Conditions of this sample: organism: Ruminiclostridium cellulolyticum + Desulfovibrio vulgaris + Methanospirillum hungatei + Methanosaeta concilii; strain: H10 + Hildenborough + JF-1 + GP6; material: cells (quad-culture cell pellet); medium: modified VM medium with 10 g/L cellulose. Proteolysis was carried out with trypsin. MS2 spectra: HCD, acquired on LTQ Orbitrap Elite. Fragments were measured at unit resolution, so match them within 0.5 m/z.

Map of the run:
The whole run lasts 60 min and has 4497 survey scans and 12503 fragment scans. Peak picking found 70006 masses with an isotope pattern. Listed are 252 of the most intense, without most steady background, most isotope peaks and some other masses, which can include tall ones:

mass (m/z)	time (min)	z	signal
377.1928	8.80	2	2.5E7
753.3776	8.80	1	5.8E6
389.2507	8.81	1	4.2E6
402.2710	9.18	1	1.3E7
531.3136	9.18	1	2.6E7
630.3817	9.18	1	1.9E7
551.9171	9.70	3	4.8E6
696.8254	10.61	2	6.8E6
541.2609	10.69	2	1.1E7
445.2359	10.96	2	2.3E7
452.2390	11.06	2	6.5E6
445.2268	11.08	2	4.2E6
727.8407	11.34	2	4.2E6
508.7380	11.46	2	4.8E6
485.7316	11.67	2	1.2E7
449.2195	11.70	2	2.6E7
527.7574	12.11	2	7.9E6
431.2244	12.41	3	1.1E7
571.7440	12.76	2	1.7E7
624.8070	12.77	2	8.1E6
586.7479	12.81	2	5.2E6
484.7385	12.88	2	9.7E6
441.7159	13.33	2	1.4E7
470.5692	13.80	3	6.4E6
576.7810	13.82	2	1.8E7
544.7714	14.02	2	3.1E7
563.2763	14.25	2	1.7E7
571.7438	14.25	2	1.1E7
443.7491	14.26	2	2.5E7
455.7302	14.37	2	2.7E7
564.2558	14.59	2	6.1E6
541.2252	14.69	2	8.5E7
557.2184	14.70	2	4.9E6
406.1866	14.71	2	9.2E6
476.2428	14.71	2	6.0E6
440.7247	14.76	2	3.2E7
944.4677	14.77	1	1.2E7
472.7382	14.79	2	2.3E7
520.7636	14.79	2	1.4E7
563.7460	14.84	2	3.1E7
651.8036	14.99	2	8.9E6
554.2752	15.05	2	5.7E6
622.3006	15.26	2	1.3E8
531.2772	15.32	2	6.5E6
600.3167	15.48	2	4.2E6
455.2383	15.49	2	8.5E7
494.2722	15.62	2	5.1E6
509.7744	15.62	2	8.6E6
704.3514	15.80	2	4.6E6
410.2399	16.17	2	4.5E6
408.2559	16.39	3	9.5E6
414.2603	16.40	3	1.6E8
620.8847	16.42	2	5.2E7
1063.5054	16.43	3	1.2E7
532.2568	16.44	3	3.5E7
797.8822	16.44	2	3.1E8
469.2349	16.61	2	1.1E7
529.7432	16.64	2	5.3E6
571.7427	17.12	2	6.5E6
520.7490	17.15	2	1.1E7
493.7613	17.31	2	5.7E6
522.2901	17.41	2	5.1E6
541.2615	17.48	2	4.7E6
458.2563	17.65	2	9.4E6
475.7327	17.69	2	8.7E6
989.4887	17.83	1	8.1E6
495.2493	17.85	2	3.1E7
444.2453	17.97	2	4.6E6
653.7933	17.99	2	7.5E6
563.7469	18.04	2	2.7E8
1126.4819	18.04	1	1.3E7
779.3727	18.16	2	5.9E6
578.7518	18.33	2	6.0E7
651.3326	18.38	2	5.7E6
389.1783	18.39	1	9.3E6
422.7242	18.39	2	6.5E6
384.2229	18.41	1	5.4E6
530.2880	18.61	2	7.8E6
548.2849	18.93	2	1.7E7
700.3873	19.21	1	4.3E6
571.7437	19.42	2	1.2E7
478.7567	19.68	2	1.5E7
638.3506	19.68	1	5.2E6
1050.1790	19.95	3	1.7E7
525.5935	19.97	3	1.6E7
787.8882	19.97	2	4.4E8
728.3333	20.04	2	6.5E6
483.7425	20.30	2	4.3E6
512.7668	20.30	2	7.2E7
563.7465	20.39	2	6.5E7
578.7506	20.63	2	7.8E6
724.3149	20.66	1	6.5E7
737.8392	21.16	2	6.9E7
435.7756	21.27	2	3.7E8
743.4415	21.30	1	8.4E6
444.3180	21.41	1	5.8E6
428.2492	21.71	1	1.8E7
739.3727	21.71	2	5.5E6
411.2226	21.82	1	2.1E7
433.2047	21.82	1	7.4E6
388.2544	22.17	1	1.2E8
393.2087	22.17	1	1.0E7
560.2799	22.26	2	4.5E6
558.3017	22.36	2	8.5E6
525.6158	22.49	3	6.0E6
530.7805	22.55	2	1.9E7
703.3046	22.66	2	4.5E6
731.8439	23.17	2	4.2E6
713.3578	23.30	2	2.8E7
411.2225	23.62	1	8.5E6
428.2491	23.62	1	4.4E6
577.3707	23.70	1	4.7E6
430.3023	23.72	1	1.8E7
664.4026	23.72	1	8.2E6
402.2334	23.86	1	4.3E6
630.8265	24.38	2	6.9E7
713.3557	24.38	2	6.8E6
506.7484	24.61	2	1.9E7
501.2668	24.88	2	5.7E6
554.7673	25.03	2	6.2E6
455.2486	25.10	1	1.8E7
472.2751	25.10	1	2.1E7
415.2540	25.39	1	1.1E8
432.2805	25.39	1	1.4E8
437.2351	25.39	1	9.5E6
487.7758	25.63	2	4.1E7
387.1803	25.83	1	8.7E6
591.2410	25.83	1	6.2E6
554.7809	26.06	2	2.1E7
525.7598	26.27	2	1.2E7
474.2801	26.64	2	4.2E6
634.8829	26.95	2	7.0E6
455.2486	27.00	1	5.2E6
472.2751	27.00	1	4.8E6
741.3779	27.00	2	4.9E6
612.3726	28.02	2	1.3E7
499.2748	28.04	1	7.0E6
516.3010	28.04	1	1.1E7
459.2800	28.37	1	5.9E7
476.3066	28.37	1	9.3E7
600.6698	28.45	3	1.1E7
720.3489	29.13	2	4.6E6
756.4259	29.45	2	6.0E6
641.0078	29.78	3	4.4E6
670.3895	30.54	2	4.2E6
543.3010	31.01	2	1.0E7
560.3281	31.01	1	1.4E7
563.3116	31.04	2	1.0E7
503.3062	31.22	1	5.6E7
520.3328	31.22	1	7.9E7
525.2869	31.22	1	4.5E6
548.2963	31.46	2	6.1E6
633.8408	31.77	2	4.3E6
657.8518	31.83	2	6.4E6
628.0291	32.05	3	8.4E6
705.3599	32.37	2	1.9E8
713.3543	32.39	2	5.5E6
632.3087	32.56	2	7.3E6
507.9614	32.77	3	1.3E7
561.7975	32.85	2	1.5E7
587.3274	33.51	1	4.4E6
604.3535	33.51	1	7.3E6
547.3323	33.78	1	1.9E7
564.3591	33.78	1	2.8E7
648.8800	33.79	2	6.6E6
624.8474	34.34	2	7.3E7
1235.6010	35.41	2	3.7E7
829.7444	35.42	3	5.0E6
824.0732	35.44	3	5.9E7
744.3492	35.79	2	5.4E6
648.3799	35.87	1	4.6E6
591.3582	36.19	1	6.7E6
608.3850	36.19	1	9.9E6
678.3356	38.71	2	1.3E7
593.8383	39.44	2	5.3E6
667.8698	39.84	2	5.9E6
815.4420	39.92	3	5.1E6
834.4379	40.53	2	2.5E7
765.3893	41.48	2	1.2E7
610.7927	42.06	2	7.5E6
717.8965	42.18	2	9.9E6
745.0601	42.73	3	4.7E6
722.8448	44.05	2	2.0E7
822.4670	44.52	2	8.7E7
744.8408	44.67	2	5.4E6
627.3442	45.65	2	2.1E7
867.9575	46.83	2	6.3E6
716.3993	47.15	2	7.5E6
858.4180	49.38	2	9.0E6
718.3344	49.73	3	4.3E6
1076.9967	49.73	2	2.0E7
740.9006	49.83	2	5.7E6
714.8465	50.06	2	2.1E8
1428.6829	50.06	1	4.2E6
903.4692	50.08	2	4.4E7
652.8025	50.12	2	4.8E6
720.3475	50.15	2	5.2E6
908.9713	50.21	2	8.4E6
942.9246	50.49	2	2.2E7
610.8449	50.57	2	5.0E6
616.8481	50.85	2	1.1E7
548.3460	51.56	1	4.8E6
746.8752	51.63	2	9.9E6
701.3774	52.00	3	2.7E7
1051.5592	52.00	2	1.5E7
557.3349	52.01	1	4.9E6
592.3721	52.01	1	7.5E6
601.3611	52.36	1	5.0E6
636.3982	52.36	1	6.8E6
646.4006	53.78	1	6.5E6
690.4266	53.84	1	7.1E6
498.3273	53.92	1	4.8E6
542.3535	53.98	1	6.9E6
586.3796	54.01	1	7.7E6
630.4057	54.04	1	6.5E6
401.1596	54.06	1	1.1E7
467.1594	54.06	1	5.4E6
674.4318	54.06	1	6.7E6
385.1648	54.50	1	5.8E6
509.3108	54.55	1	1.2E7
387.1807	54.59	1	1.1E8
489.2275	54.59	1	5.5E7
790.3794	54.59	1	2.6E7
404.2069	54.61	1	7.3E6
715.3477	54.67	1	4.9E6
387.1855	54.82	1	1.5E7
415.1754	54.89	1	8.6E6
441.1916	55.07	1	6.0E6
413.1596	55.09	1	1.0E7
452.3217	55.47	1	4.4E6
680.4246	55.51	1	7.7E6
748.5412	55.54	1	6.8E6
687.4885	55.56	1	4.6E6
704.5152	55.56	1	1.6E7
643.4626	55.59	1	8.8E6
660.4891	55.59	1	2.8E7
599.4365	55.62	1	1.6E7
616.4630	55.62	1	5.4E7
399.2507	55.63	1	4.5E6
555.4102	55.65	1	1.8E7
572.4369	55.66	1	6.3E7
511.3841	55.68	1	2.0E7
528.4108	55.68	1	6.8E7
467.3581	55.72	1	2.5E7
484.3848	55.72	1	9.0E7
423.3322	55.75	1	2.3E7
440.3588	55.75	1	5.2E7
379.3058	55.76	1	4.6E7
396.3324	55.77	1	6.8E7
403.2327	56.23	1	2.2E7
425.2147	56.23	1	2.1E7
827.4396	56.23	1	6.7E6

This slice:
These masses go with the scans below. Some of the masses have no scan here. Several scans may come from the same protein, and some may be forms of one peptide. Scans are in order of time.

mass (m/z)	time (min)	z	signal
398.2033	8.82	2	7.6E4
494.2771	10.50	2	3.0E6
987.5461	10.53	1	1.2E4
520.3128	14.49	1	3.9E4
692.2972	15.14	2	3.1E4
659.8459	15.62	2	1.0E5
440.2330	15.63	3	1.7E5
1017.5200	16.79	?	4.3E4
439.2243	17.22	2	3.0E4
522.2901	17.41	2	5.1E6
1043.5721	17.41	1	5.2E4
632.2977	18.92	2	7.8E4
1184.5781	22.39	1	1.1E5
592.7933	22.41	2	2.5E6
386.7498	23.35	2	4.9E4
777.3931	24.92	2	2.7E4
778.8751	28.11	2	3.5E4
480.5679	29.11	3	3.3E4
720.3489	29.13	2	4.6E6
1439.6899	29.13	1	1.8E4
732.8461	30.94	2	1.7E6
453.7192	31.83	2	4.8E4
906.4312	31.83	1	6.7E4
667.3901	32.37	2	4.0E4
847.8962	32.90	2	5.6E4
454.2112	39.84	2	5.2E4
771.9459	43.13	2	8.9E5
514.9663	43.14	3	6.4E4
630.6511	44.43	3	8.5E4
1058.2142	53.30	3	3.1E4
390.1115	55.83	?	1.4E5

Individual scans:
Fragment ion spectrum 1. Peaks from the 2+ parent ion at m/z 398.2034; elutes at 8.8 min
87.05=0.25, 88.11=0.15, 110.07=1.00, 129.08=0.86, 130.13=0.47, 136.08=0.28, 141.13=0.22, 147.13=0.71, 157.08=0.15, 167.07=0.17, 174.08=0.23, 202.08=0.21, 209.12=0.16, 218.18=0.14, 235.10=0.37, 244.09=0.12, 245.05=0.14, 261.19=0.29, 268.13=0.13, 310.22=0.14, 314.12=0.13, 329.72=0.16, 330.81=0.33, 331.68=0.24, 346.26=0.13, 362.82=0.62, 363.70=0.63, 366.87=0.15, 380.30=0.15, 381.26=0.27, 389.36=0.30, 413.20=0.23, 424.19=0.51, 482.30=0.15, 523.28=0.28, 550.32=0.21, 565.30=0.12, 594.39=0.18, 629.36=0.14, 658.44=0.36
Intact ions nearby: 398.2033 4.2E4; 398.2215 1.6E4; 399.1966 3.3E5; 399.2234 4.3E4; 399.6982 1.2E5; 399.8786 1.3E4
Sequences that fit:
1) NSAVYNK (confidence 98%)
Annotation: a1 at 87.05 | y1-H2O at 129.08 | imm Y at 136.08 | y1 at 147.13 | a2 at 174.08 | b2 at 202.08 | y2-NH3 at 244.09 | a3 at 245.05 | y2 at 261.19 | prec-H2O++ at 389.36 | y3 at 424.19 | y4 at 523.28 | y5 at 594.39

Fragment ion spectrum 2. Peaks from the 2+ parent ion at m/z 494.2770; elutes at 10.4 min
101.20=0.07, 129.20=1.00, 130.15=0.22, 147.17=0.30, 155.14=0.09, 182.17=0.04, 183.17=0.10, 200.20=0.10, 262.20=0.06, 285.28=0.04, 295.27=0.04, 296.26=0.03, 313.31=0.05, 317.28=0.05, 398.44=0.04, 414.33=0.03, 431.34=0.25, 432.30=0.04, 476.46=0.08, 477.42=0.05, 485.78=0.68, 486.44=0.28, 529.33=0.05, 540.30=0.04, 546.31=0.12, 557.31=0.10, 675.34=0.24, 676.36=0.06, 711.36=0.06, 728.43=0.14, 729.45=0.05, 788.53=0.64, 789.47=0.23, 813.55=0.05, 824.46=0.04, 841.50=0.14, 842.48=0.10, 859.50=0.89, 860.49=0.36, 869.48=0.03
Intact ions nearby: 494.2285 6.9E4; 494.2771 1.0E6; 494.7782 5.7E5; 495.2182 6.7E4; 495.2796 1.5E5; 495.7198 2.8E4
Sequences that fit:
1) KALEDNGIK (confidence 99%)
Annotation: a1 at 101.20 | y1-H2O at 129.20 | y1 at 147.17 | b2-H2O at 182.17 | b2-NH3 at 183.17 | b2 at 200.20 | a3 at 285.28 | b3-H2O at 295.27 | b3 at 313.31 | y3 at 317.28 | y4 at 431.34 | y4 iso1 at 432.30 | b5-NH3 at 540.30 | y5 at 546.31 | b5 at 557.31 | y6 at 675.34 | y6 iso1 at 676.36 | b7-NH3 at 711.36 | b7 at 728.43 | b7 iso1 at 729.45 | y7 at 788.53 | y7 iso1 at 789.47 | a8 at 813.55 | b8-NH3 at 824.46 | b8 at 841.50 | y8 at 859.50 | y8 iso1 at 860.49

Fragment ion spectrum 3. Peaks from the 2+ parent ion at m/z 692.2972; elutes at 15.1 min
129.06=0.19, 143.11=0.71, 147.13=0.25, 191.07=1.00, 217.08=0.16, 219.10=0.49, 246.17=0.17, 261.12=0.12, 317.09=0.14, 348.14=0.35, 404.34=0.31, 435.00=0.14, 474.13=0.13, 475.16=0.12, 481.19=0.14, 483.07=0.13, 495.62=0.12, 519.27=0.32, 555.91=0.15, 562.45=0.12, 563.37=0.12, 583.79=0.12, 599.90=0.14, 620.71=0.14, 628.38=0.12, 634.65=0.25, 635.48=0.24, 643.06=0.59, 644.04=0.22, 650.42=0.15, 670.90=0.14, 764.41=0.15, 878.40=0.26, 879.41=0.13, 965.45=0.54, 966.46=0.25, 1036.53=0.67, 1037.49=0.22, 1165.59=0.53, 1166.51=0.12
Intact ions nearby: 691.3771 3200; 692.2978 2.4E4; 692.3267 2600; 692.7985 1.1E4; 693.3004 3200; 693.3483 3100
Sequences that fit:
1) SMEASNNMDSAVK (confidence 99%)
Annotation: y1-H2O at 129.06 | y1 at 147.13 | a2 at 191.07 | b2 at 219.10 | y2 at 246.17 | b3 at 348.14 | y4 at 404.34 | y5 at 519.27 | y6 at 650.42 | y7 at 764.41 | y8 at 878.40 | y8 iso1 at 879.41 | y9 at 965.45 | y9 iso1 at 966.46 | y10 at 1036.53 | y10 iso1 at 1037.49 | y11 at 1165.59 | y11 iso1 at 1166.51

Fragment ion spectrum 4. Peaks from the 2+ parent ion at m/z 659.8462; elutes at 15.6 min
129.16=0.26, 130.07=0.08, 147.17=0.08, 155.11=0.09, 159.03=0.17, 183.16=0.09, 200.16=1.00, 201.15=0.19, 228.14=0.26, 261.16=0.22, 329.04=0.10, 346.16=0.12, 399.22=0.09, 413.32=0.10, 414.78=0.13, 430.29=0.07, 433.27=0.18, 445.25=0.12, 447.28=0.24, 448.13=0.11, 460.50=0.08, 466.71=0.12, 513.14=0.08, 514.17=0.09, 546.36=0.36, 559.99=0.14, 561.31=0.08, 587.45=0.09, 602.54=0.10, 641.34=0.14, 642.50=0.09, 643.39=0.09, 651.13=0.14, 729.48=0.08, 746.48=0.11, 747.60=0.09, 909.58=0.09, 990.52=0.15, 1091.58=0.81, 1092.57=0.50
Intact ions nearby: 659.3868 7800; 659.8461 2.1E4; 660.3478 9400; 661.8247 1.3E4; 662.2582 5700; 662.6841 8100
Sequences that fit:
1) NITDEAEISAKK (confidence 99%)
Annotation: y1-H2O at 129.16 | y1 at 147.17 | a2 at 200.16 | b2 at 228.14 | b3 at 329.04 | y3 at 346.16 | y4 at 433.27 | y5 at 546.36 | prec-H2O++ at 651.13 | y7-NH3 at 729.48 | y7 at 746.48 | y9 at 990.52 | y10 at 1091.58 | y10 iso1 at 1092.57

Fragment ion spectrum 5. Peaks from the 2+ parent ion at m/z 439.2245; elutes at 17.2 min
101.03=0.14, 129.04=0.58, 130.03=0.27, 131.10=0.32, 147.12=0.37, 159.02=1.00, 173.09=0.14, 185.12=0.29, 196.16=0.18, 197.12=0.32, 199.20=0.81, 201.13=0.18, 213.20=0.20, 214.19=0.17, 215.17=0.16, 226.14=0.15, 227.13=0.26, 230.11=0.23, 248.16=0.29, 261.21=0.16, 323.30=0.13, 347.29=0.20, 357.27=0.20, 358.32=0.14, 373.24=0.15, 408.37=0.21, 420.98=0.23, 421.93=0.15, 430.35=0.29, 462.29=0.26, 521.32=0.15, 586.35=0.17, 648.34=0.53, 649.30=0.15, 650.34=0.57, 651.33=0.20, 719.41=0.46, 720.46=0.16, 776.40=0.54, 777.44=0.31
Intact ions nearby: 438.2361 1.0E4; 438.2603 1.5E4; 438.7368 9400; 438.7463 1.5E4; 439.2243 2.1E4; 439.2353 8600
Sequences that fit:
1) TGAWDVTK (confidence 99%)
Annotation: y1-H2O at 129.04 | a2 at 131.10 | y1 at 147.12 | b3 at 230.11 | y2 at 248.16 | y3 at 347.29 | prec-H2O++ at 430.35 | y4 at 462.29 | y5 at 648.34 | y5 iso1 at 649.30 | y6 at 719.41 | y6 iso1 at 720.46 | y7 at 776.40 | y7 iso1 at 777.44

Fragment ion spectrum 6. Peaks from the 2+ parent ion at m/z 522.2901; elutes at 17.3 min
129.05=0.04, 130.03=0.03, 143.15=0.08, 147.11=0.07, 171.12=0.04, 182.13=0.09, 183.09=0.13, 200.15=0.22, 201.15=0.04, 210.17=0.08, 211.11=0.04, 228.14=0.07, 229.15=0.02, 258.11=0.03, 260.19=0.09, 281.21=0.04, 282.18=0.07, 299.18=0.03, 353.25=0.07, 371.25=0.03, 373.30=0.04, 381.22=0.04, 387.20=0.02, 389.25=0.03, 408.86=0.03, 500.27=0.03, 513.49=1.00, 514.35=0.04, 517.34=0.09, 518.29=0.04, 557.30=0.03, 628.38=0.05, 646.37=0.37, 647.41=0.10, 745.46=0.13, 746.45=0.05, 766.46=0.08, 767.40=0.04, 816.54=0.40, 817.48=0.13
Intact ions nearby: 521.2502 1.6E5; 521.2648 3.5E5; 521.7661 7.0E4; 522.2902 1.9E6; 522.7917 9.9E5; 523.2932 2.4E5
Sequences that fit:
1) QVAVEQELK (confidence 99%)
Annotation: y1-H2O at 129.05 | y1 at 147.11 | a2 at 200.15 | b2-H2O at 210.17 | b2 at 228.14 | y2 at 260.19 | b3-H2O at 281.21 | b3-NH3 at 282.18 | b3 at 299.18 | y3-H2O at 371.25 | y6++ at 373.30 | b4-NH3 at 381.22 | y3 at 389.25 | y7++ at 408.86 | y4-NH3 at 500.27 | prec-H2O++ at 513.49 | y4 at 517.34 | y4 iso1 at 518.29 | y5-H2O at 628.38 | y5 at 646.37 | y5 iso1 at 647.41 | y6 at 745.46 | y6 iso1 at 746.45 | b7-H2O at 766.46 | y7 at 816.54 | y7 iso1 at 817.48

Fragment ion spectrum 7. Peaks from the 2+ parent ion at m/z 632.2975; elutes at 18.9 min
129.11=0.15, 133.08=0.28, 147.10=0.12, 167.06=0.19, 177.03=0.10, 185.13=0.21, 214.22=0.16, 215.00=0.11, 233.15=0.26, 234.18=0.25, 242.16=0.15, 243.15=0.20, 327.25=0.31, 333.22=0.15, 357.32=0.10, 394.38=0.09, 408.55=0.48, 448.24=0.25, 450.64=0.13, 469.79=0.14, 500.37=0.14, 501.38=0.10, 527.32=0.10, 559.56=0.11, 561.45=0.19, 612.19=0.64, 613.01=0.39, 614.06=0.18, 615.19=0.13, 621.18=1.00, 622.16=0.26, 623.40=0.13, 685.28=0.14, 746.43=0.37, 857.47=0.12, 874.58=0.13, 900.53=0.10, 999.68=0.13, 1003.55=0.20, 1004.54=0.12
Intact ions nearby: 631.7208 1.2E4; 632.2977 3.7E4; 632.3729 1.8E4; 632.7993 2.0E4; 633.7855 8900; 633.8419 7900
Sequences that fit:
1) EMEQNALDVSK (confidence 99%)
Annotation: y1-H2O at 129.11 | y1 at 147.10 | a2 at 233.15 | y2 at 234.18 | b2-H2O at 243.15 | y3 at 333.22 | y4 at 448.24 | y5 at 561.45 | b6-H2O at 685.28 | y7 at 746.43 | y8-NH3 at 857.47 | y8 at 874.58 | y9 at 1003.55 | y9 iso1 at 1004.54

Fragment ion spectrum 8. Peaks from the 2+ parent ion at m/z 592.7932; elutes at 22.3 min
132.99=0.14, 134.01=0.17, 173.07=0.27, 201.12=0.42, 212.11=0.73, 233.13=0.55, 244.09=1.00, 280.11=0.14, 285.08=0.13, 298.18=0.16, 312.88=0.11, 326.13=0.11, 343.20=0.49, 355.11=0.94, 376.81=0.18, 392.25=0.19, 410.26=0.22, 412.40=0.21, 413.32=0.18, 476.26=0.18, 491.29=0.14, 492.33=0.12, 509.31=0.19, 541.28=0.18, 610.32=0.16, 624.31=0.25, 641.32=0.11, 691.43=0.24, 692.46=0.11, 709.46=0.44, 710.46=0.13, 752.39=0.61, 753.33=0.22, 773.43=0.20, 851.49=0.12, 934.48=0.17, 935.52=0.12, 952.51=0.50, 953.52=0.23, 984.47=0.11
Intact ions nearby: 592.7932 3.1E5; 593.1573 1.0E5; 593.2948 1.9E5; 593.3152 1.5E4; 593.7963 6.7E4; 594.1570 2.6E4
Sequences that fit:
1) VTPNPTVDQVD (confidence 99%)
Annotation: y1 at 134.01 | a2 at 173.07 | b2 at 201.12 | y2 at 233.13 | b3-H2O at 280.11 | b3 at 298.18 | y3-H2O at 343.20 | b4 at 412.40 | y4 at 476.26 | b5-H2O at 491.29 | b5 at 509.31 | b6 at 610.32 | b7-H2O at 691.43 | b7-H2O iso1 at 692.46 | b7 at 709.46 | b7 iso1 at 710.46 | y7 at 773.43 | b9-H2O at 934.48 | b9 at 952.51 | b9 iso1 at 953.52 | y9 at 984.47

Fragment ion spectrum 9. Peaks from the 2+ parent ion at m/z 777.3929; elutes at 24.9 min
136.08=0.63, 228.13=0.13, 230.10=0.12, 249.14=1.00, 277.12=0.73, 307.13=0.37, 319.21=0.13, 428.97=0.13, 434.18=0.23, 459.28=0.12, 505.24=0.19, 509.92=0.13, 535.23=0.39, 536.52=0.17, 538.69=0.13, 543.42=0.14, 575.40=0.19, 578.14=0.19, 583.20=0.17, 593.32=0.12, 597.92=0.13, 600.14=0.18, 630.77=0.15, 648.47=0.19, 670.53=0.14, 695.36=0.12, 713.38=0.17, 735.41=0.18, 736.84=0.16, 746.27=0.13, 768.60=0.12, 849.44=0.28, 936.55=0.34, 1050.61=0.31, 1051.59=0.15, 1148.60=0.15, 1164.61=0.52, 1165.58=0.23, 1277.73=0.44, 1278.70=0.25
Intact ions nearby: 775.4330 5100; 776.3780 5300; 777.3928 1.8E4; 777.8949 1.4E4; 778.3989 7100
Sequences that fit:
1) IYINNSNSITDATK (confidence 99%)
Annotation: imm Y at 136.08 | y2-H2O at 230.10 | a2 at 249.14 | b2 at 277.12 | y3 at 319.21 | y4 at 434.18 | y5 at 535.23 | y11++ at 583.20 | y6 at 648.47 | y7 at 735.41 | prec-H2O++ at 768.60 | y8 at 849.44 | y9 at 936.55 | y10 at 1050.61 | y10 iso1 at 1051.59 | y11 at 1164.61 | y11 iso1 at 1165.58 | y12 at 1277.73 | y12 iso1 at 1278.70

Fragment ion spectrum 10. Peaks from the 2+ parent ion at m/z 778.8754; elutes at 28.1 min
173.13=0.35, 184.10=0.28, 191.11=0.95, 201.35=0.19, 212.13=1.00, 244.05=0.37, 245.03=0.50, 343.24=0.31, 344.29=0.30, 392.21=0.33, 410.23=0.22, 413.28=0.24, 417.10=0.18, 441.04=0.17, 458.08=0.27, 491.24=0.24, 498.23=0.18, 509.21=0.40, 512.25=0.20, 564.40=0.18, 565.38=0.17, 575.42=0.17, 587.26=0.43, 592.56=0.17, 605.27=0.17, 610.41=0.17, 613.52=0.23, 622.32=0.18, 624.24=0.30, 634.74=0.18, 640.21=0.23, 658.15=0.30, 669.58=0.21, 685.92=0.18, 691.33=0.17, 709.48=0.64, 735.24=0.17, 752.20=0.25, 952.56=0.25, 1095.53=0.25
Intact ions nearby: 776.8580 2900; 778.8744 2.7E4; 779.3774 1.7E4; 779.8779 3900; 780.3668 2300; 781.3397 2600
Compared with scan 8, this peptide measures about 372.16 Da heavier. Recurring here: that scan's b2, b5, b6, b7 and b9. Moved by the same mass: scan 8's y2 to 605.27 (y6 here).
Sequences that fit:
1) VTPNPTVDQVDEATA (confidence 90%)
Annotation: a2 at 173.13 | y2 at 191.11 | b2 at 201.35 | b5-H2O at 491.24 | b5 at 509.21 | y6-H2O at 587.26 | y6 at 605.27 | b6 at 610.41 | b7-H2O at 691.33 | b7 at 709.48 | b9 at 952.56

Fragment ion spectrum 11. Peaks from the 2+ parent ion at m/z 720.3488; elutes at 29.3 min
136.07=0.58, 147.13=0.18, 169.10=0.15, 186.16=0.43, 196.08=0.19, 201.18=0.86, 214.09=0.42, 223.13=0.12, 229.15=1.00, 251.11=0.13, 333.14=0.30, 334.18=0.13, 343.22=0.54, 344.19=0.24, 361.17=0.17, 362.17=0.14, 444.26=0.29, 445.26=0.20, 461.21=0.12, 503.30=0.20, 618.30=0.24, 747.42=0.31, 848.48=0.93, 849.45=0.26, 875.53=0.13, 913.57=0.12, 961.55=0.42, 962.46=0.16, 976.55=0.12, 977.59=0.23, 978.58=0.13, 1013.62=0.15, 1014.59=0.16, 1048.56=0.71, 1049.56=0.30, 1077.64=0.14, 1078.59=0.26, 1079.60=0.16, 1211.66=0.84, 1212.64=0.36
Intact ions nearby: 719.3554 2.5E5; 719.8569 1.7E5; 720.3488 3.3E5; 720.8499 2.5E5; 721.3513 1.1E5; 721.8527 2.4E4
Sequences that fit:
1) VEYSLTEDNELK (confidence 99%)
Annotation: imm Y at 136.07 | y1 at 147.13 | a2 at 201.18 | b2 at 229.15 | b4-H2O at 461.21 | y4 at 503.30 | y5 at 618.30 | y6 at 747.42 | y7 at 848.48 | y7 iso1 at 849.45 | y8 at 961.55 | y8 iso1 at 962.46 | y9 at 1048.56 | y9 iso1 at 1049.56 | y10 at 1211.66 | y10 iso1 at 1212.64

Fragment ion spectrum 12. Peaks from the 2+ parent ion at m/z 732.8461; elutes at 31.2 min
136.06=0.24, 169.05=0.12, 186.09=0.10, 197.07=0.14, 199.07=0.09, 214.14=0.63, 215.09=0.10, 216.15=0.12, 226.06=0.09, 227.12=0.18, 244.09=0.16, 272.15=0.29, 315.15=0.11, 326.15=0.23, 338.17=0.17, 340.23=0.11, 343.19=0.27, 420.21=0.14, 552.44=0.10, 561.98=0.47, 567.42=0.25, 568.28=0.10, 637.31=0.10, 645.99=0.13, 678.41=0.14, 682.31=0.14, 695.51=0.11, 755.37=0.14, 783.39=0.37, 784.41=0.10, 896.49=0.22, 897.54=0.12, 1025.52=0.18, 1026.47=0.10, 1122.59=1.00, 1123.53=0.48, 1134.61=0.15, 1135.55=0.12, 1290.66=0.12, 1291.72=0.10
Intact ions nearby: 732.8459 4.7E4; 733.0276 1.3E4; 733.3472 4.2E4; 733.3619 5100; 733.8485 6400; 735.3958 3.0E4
Sequences that fit:
1) VNEPEITDFSADK (confidence 99%)
Annotation: a2 at 186.09 | b2-NH3 at 197.07 | b2 at 214.14 | y2-H2O at 244.09 | a3 or y3-H2O at 315.15 | b3-NH3 at 326.15 | b3 at 343.19 | y4 at 420.21 | y10++ at 561.98 | y5 at 567.42 | y5 iso1 at 568.28 | y6 at 682.31 | y7 at 783.39 | y7 iso1 at 784.41 | y8 at 896.49 | y8 iso1 at 897.54 | y9 at 1025.52 | y9 iso1 at 1026.47 | y10 at 1122.59 | y10 iso1 at 1123.53 | a12 at 1290.66

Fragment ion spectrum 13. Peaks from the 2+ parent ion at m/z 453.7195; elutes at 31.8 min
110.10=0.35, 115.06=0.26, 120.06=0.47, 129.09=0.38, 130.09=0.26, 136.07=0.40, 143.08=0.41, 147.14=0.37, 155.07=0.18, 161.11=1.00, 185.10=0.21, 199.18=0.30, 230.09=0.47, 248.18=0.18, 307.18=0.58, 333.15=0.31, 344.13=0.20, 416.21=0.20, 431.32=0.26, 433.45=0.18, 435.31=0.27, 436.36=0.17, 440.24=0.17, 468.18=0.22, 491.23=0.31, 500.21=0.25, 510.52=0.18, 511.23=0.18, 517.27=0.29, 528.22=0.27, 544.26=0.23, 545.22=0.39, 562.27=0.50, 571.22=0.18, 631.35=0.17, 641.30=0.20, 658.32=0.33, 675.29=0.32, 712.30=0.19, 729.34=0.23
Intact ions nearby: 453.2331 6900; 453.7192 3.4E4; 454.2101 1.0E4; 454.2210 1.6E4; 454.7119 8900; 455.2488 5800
Sequences that fit:
1) NDNFALAAA (confidence 99%)
Annotation: imm F at 120.06 | y2-H2O at 143.08 | y2 at 161.11 | b2 at 230.09 | b3 at 344.13 | y5 at 416.21 | b4 at 491.23 | b5-H2O at 544.26 | b5-NH3 at 545.22 | b5 at 562.27 | b6-NH3 at 658.32 | b6 at 675.29 | b7-NH3 at 729.34

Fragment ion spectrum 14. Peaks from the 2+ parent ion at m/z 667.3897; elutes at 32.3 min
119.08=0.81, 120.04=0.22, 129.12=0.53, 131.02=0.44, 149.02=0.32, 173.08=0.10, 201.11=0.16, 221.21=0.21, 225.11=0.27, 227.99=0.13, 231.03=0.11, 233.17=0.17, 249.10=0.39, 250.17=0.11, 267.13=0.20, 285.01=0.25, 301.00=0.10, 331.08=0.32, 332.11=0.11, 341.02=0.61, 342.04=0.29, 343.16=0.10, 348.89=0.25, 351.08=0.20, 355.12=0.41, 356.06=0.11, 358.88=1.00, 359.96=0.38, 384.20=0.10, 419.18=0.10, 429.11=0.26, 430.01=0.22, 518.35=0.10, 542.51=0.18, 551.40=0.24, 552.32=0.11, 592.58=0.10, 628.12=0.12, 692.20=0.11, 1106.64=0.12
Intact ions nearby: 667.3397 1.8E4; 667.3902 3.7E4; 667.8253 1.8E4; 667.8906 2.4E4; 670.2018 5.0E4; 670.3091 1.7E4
Sequences that fit:
1) VKKPVITSFTVD (confidence 70%)
Annotation: b2 at 227.99 | y2 at 233.17 | y10 at 1106.64

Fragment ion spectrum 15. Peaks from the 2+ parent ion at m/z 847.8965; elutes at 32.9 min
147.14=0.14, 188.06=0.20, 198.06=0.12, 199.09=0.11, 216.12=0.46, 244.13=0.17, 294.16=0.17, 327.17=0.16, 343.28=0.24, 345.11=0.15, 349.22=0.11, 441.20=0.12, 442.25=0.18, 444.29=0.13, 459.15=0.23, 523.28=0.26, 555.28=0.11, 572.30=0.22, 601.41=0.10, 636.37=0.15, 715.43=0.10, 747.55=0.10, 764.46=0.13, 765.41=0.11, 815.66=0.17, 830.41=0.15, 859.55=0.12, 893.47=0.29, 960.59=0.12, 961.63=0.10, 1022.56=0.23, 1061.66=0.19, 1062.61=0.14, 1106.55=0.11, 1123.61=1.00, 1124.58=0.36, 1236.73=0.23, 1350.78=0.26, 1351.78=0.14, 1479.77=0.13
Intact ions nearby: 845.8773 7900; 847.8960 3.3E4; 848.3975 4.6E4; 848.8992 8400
Sequences that fit:
1) NTENITEEQLNDFK (confidence 99%)
Annotation: y1 at 147.14 | a2 at 188.06 | b2-H2O at 198.06 | b2 at 216.12 | y2 at 294.16 | b3-H2O at 327.17 | b3 at 345.11 | b4-H2O at 441.20 | b4-NH3 at 442.25 | b4 at 459.15 | y4 at 523.28 | b5-NH3 at 555.28 | b5 at 572.30 | y5 at 636.37 | y6 at 764.46 | y7 at 893.47 | y8 at 1022.56 | y9-NH3 at 1106.55 | y9 at 1123.61 | y9 iso1 at 1124.58 | y10 at 1236.73 | y11 at 1350.78 | y11 iso1 at 1351.78 | y12 at 1479.77

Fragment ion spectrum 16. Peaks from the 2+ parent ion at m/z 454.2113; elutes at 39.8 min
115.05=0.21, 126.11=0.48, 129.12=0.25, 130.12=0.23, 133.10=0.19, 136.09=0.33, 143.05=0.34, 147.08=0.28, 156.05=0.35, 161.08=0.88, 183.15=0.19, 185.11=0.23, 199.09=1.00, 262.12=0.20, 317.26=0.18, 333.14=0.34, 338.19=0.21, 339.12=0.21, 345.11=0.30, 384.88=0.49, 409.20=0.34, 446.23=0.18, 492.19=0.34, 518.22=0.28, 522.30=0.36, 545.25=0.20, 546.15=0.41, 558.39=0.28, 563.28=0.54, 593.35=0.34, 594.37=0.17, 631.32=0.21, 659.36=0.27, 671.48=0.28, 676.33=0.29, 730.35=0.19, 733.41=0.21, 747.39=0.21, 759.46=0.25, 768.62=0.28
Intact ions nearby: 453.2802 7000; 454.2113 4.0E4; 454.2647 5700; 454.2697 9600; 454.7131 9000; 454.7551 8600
Sequences that fit:
1) NDN[+0.9840]FALAAA (confidence 30%)
2) N[+0.9840]DNFALAAA (confidence 5%)
Too few site-determining ions to place the modification firmly.
Annotation (top candidate): y2-H2O at 143.05 | y2 at 161.08 | a3 at 317.26 | b3 at 345.11 | b4 at 492.19 | b5-H2O at 545.25 | b5-NH3 at 546.15 | y6 at 563.28 | b6-NH3 at 659.36 | b6 at 676.33 | b7-NH3 at 730.35 | b7 at 747.39

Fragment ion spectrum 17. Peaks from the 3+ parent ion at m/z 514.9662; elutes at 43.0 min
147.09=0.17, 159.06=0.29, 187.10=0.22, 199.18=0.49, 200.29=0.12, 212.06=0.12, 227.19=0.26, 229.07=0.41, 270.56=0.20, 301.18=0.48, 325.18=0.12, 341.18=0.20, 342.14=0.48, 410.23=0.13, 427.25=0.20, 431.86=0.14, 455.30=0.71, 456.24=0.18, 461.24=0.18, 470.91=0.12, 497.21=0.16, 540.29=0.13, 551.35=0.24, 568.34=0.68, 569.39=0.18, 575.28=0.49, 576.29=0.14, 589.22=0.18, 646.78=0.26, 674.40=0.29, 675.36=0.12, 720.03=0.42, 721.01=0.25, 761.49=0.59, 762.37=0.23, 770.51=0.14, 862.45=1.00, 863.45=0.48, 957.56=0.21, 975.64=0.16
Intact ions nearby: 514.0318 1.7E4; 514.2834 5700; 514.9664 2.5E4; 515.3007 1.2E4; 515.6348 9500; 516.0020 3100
Sequences that fit:
1) IINNILTSVNNISK (confidence 99%)
Annotation: y1 at 147.09 | a2 at 199.18 | b2 at 227.19 | b3 at 341.18 | a4 at 427.25 | y8++ at 431.86 | b4 at 455.30 | b4 iso1 at 456.24 | y4 at 461.24 | b5-NH3 at 551.35 | b5 at 568.34 | b5 iso1 at 569.39 | y5 at 575.28 | y5 iso1 at 576.29 | y6 at 674.40 | y6 iso1 at 675.36 | y7 at 761.49 | y7 iso1 at 762.37 | y8 at 862.45 | y8 iso1 at 863.45 | y9-H2O at 957.56 | y9 at 975.64

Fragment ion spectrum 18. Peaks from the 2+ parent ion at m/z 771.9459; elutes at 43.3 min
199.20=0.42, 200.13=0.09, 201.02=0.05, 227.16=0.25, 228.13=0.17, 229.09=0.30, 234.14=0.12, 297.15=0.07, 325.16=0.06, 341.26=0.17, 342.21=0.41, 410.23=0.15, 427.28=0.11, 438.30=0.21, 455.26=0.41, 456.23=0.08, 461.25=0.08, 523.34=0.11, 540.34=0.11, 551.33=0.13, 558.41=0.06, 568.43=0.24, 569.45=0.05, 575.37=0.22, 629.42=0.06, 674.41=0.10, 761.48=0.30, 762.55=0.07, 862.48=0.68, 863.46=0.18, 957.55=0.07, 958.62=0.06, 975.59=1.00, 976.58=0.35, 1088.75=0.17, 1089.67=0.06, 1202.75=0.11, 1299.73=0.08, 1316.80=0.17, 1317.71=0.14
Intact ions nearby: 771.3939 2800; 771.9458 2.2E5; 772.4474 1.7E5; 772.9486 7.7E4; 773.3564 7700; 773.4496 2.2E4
Same neutral mass as scan 17, at another charge and at about the same time. Shared peaks include that scan's b4, b5, y4, y5, y6, y7, y8 and y9.
Sequences that fit:
1) IINNILTSVNNISK (confidence 99%)
Annotation: a2 at 199.20 | b2 at 227.16 | y2 at 234.14 | b3 at 341.26 | a4 at 427.28 | b4-NH3 at 438.30 | b4 at 455.26 | b4 iso1 at 456.23 | y4 at 461.25 | a5 at 540.34 | b5-NH3 at 551.33 | y5-NH3 at 558.41 | b5 at 568.43 | b5 iso1 at 569.45 | y5 at 575.37 | y6 at 674.41 | y7 at 761.48 | y7 iso1 at 762.55 | y8 at 862.48 | y8 iso1 at 863.46 | y9-H2O at 957.55 | y9 at 975.59 | y9 iso1 at 976.58 | y10 at 1088.75 | y10 iso1 at 1089.67 | y11 at 1202.75 | y12-NH3 at 1299.73 | y12 at 1316.80 | y12 iso1 at 1317.71

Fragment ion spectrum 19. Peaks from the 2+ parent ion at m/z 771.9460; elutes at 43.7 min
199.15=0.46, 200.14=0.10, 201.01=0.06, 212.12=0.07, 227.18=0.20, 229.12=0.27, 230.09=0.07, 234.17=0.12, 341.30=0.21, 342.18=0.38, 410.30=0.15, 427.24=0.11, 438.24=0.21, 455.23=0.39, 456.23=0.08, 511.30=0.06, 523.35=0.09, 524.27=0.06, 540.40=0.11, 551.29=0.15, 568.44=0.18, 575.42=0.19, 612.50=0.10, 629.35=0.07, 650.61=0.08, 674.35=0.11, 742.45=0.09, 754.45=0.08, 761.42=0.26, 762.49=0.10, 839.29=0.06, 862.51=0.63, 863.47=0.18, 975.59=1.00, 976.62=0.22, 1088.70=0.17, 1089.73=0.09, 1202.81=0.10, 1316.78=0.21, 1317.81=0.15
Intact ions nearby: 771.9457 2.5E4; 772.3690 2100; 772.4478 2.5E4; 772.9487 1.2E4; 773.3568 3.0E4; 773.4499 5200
The same precursor as scan 18 and at about the same time. Recurring here: that scan's y5, y6, y7, y8, y9, y10, y11 and y12.
Sequences that fit:
1) IINNILTSVNNISK (confidence 99%)
Annotation: a2 at 199.15 | b2 at 227.18 | y2 at 234.17 | b3 at 341.30 | a4 at 427.24 | b4-NH3 at 438.24 | b4 at 455.23 | b4 iso1 at 456.23 | a5 at 540.40 | b5-NH3 at 551.29 | b5 at 568.44 | y5 at 575.42 | y6 at 674.35 | y7 at 761.42 | y7 iso1 at 762.49 | y8 at 862.51 | y8 iso1 at 863.47 | y9 at 975.59 | y9 iso1 at 976.62 | y10 at 1088.70 | y10 iso1 at 1089.73 | y11 at 1202.81 | y12 at 1316.78 | y12 iso1 at 1317.81

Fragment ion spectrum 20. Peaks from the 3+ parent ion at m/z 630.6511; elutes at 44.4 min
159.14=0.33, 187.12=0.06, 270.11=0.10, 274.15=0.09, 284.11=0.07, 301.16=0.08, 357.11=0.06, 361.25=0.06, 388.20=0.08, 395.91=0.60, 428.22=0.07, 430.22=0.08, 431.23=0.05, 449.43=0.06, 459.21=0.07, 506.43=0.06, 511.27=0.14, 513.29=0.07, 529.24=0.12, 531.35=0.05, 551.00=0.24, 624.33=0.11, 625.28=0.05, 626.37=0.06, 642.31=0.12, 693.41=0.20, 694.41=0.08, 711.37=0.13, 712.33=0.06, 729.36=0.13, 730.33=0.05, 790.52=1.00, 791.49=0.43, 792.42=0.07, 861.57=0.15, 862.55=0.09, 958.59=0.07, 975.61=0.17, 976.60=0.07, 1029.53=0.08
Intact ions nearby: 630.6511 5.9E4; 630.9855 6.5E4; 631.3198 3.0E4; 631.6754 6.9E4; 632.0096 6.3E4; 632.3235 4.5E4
Sequences that fit:
1) PGDSATLSWNAPGFQTIK (confidence 99%)
Annotation: imm W at 159.14 | b3 at 270.11 | b4 at 357.11 | y3 at 361.25 | y7++ at 395.91 | b5 at 428.22 | b9-H2O++ at 449.43 | b10-H2O++ at 506.43 | b6-H2O at 511.27 | b6 at 529.24 | b11++ at 551.00 | b7-H2O at 624.33 | b7-H2O iso1 at 625.28 | b7 at 642.31 | y6 at 693.41 | y6 iso1 at 694.41 | b8-H2O at 711.37 | b8-H2O iso1 at 712.33 | b8 at 729.36 | b8 iso1 at 730.33 | y7 at 790.52 | y7 iso1 at 791.49 | y8 at 861.57 | y8 iso1 at 862.55 | y9-NH3 at 958.59 | y9 at 975.61 | y9 iso1 at 976.60 | b10 at 1029.53

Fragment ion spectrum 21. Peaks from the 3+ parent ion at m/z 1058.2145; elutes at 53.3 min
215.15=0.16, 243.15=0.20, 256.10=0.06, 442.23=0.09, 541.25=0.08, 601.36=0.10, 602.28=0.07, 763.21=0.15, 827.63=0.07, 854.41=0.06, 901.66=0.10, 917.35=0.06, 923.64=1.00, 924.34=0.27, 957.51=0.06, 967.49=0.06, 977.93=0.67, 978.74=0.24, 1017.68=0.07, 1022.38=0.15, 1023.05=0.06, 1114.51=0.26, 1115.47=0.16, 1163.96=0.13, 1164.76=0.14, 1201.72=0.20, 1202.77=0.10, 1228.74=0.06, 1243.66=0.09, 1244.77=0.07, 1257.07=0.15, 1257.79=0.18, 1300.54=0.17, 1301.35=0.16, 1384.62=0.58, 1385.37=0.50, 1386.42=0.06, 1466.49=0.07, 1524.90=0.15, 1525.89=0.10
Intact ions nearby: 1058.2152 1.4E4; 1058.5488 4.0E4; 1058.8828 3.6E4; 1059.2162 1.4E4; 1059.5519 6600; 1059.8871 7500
Sequences that fit:
1) EIYPASGEVLAEIFEPILPGLKGTADEADK (confidence 90%)
Annotation: a2 at 215.15 | b2 at 243.15 | y17+++ or y12++ at 601.36 | y15++ at 763.21 | y16++ at 827.63 | y27+++ at 923.64 | y18++ at 957.51 | y28+++ or b18-H2O++ at 977.93 | y19++ at 1022.38 | y21++ at 1114.51 | y22++ at 1163.96 | y12 at 1201.72 | y12 iso1 at 1202.77 | y24++ at 1257.07 | y25++ at 1300.54 | y27++ at 1384.62 | y15 at 1524.90 | y15 iso1 at 1525.89

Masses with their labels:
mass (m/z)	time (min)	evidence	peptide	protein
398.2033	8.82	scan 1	NSAVYNK	Aldose 1-epimerase (B8I1I7)
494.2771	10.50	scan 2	KALEDNGIK	Iron-containing alcohol dehydrogenase (B8I8N3)
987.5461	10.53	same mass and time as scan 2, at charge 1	KALEDNGIK	Iron-containing alcohol dehydrogenase (B8I8N3)
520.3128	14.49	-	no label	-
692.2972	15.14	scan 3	SMEASNNMDSAVK	Methyl-accepting chemotaxis sensory transducer (B8I880)
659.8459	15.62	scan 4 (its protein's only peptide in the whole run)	NITDEAEISAKK	DivIVA family protein (B8I1U6) (rests on one peptide)
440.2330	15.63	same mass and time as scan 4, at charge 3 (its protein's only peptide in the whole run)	NITDEAEISAKK	DivIVA family protein (B8I1U6) (rests on one peptide)
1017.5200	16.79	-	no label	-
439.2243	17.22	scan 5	TGAWDVTK	Iron-containing alcohol dehydrogenase (B8I8N3)
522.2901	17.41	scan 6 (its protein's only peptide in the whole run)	QVAVEQELK	Outer membrane protein-like protein (B8I1P9) (rests on one peptide)
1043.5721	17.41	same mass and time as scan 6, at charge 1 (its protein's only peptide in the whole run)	QVAVEQELK	Outer membrane protein-like protein (B8I1P9) (rests on one peptide)
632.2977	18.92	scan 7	EMEQNALDVSK	Methyl-accepting chemotaxis sensory transducer (B8I880)
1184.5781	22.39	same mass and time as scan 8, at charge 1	VTPNPTVDQVD	Iron-containing alcohol dehydrogenase (B8I8N3)
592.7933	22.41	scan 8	VTPNPTVDQVD	Iron-containing alcohol dehydrogenase (B8I8N3)
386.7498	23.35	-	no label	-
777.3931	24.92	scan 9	IYINNSNSITDATK	Methyl-accepting chemotaxis sensory transducer (B8I880)
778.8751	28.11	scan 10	VTPNPTVDQVDEATA	Iron-containing alcohol dehydrogenase (B8I8N3)
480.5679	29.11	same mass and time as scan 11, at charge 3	VEYSLTEDNELK	Aldose 1-epimerase (B8I1I7)
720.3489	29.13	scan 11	VEYSLTEDNELK	Aldose 1-epimerase (B8I1I7)
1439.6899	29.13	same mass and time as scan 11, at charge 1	VEYSLTEDNELK	Aldose 1-epimerase (B8I1I7)
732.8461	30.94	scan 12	VNEPEITDFSADK	Ccel_3195
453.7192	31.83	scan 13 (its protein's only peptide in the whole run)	NDNFALAAA	Proteolysis tag peptide encoded by tmRNA Clost_cellu_H10 (V6BGI4) (rests on one peptide)
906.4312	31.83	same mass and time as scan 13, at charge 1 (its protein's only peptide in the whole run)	NDNFALAAA	Proteolysis tag peptide encoded by tmRNA Clost_cellu_H10 (V6BGI4) (rests on one peptide)
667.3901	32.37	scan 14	VKKPVITSFTVD (uncertain)	Ccel_3195, if the peptide is right
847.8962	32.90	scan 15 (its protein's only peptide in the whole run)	NTENITEEQLNDFK	Uncharacterized protein (B8I101) (rests on one peptide)
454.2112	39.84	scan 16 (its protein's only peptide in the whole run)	NDN[+0.9840]FALAAA (only a guess)	Proteolysis tag peptide encoded by tmRNA Clost_cellu_H10 (V6BGI4), if the peptide is right (rests on one peptide)
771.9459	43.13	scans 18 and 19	IINNILTSVNNISK	Methyl-accepting chemotaxis sensory transducer (B8I880)
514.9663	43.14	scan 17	IINNILTSVNNISK	Methyl-accepting chemotaxis sensory transducer (B8I880)
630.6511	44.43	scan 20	PGDSATLSWNAPGFQTIK	Ccel_3195
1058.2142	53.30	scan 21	EIYPASGEVLAEIFEPILPGLKGTADEADK	Iron-containing alcohol dehydrogenase (B8I8N3)
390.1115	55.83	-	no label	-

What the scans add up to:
- Scans 1 and 11: 2 peptides of Aldose 1-epimerase (Ccel_1431, B8I1I7). These scans cover residues 151-162 and 306-312 of its 354 residues.
- Scans 2, 5, 8, 10 and 21: 5 peptides of Iron-containing alcohol dehydrogenase (Ccel_0894, B8I8N3). These scans cover residues 57-73, 80-94 and 305-334 of its 399 residues.
- Scans 3, 7, 9, 17, 18 and 19: 4 peptides of Methyl-accepting chemotaxis sensory transducer (Ccel_2886, B8I880). These scans cover residues 258-270, 313-326, 376-386 and 393-406 of its 494 residues.
- Scans 12 and 20: 2 peptides of Uncharacterized protein Ccel_3195 (Ccel_3195, B8I0F9). These scans cover residues 194-206 and 211-228 of its 361 residues. Scan 14 may belong here too.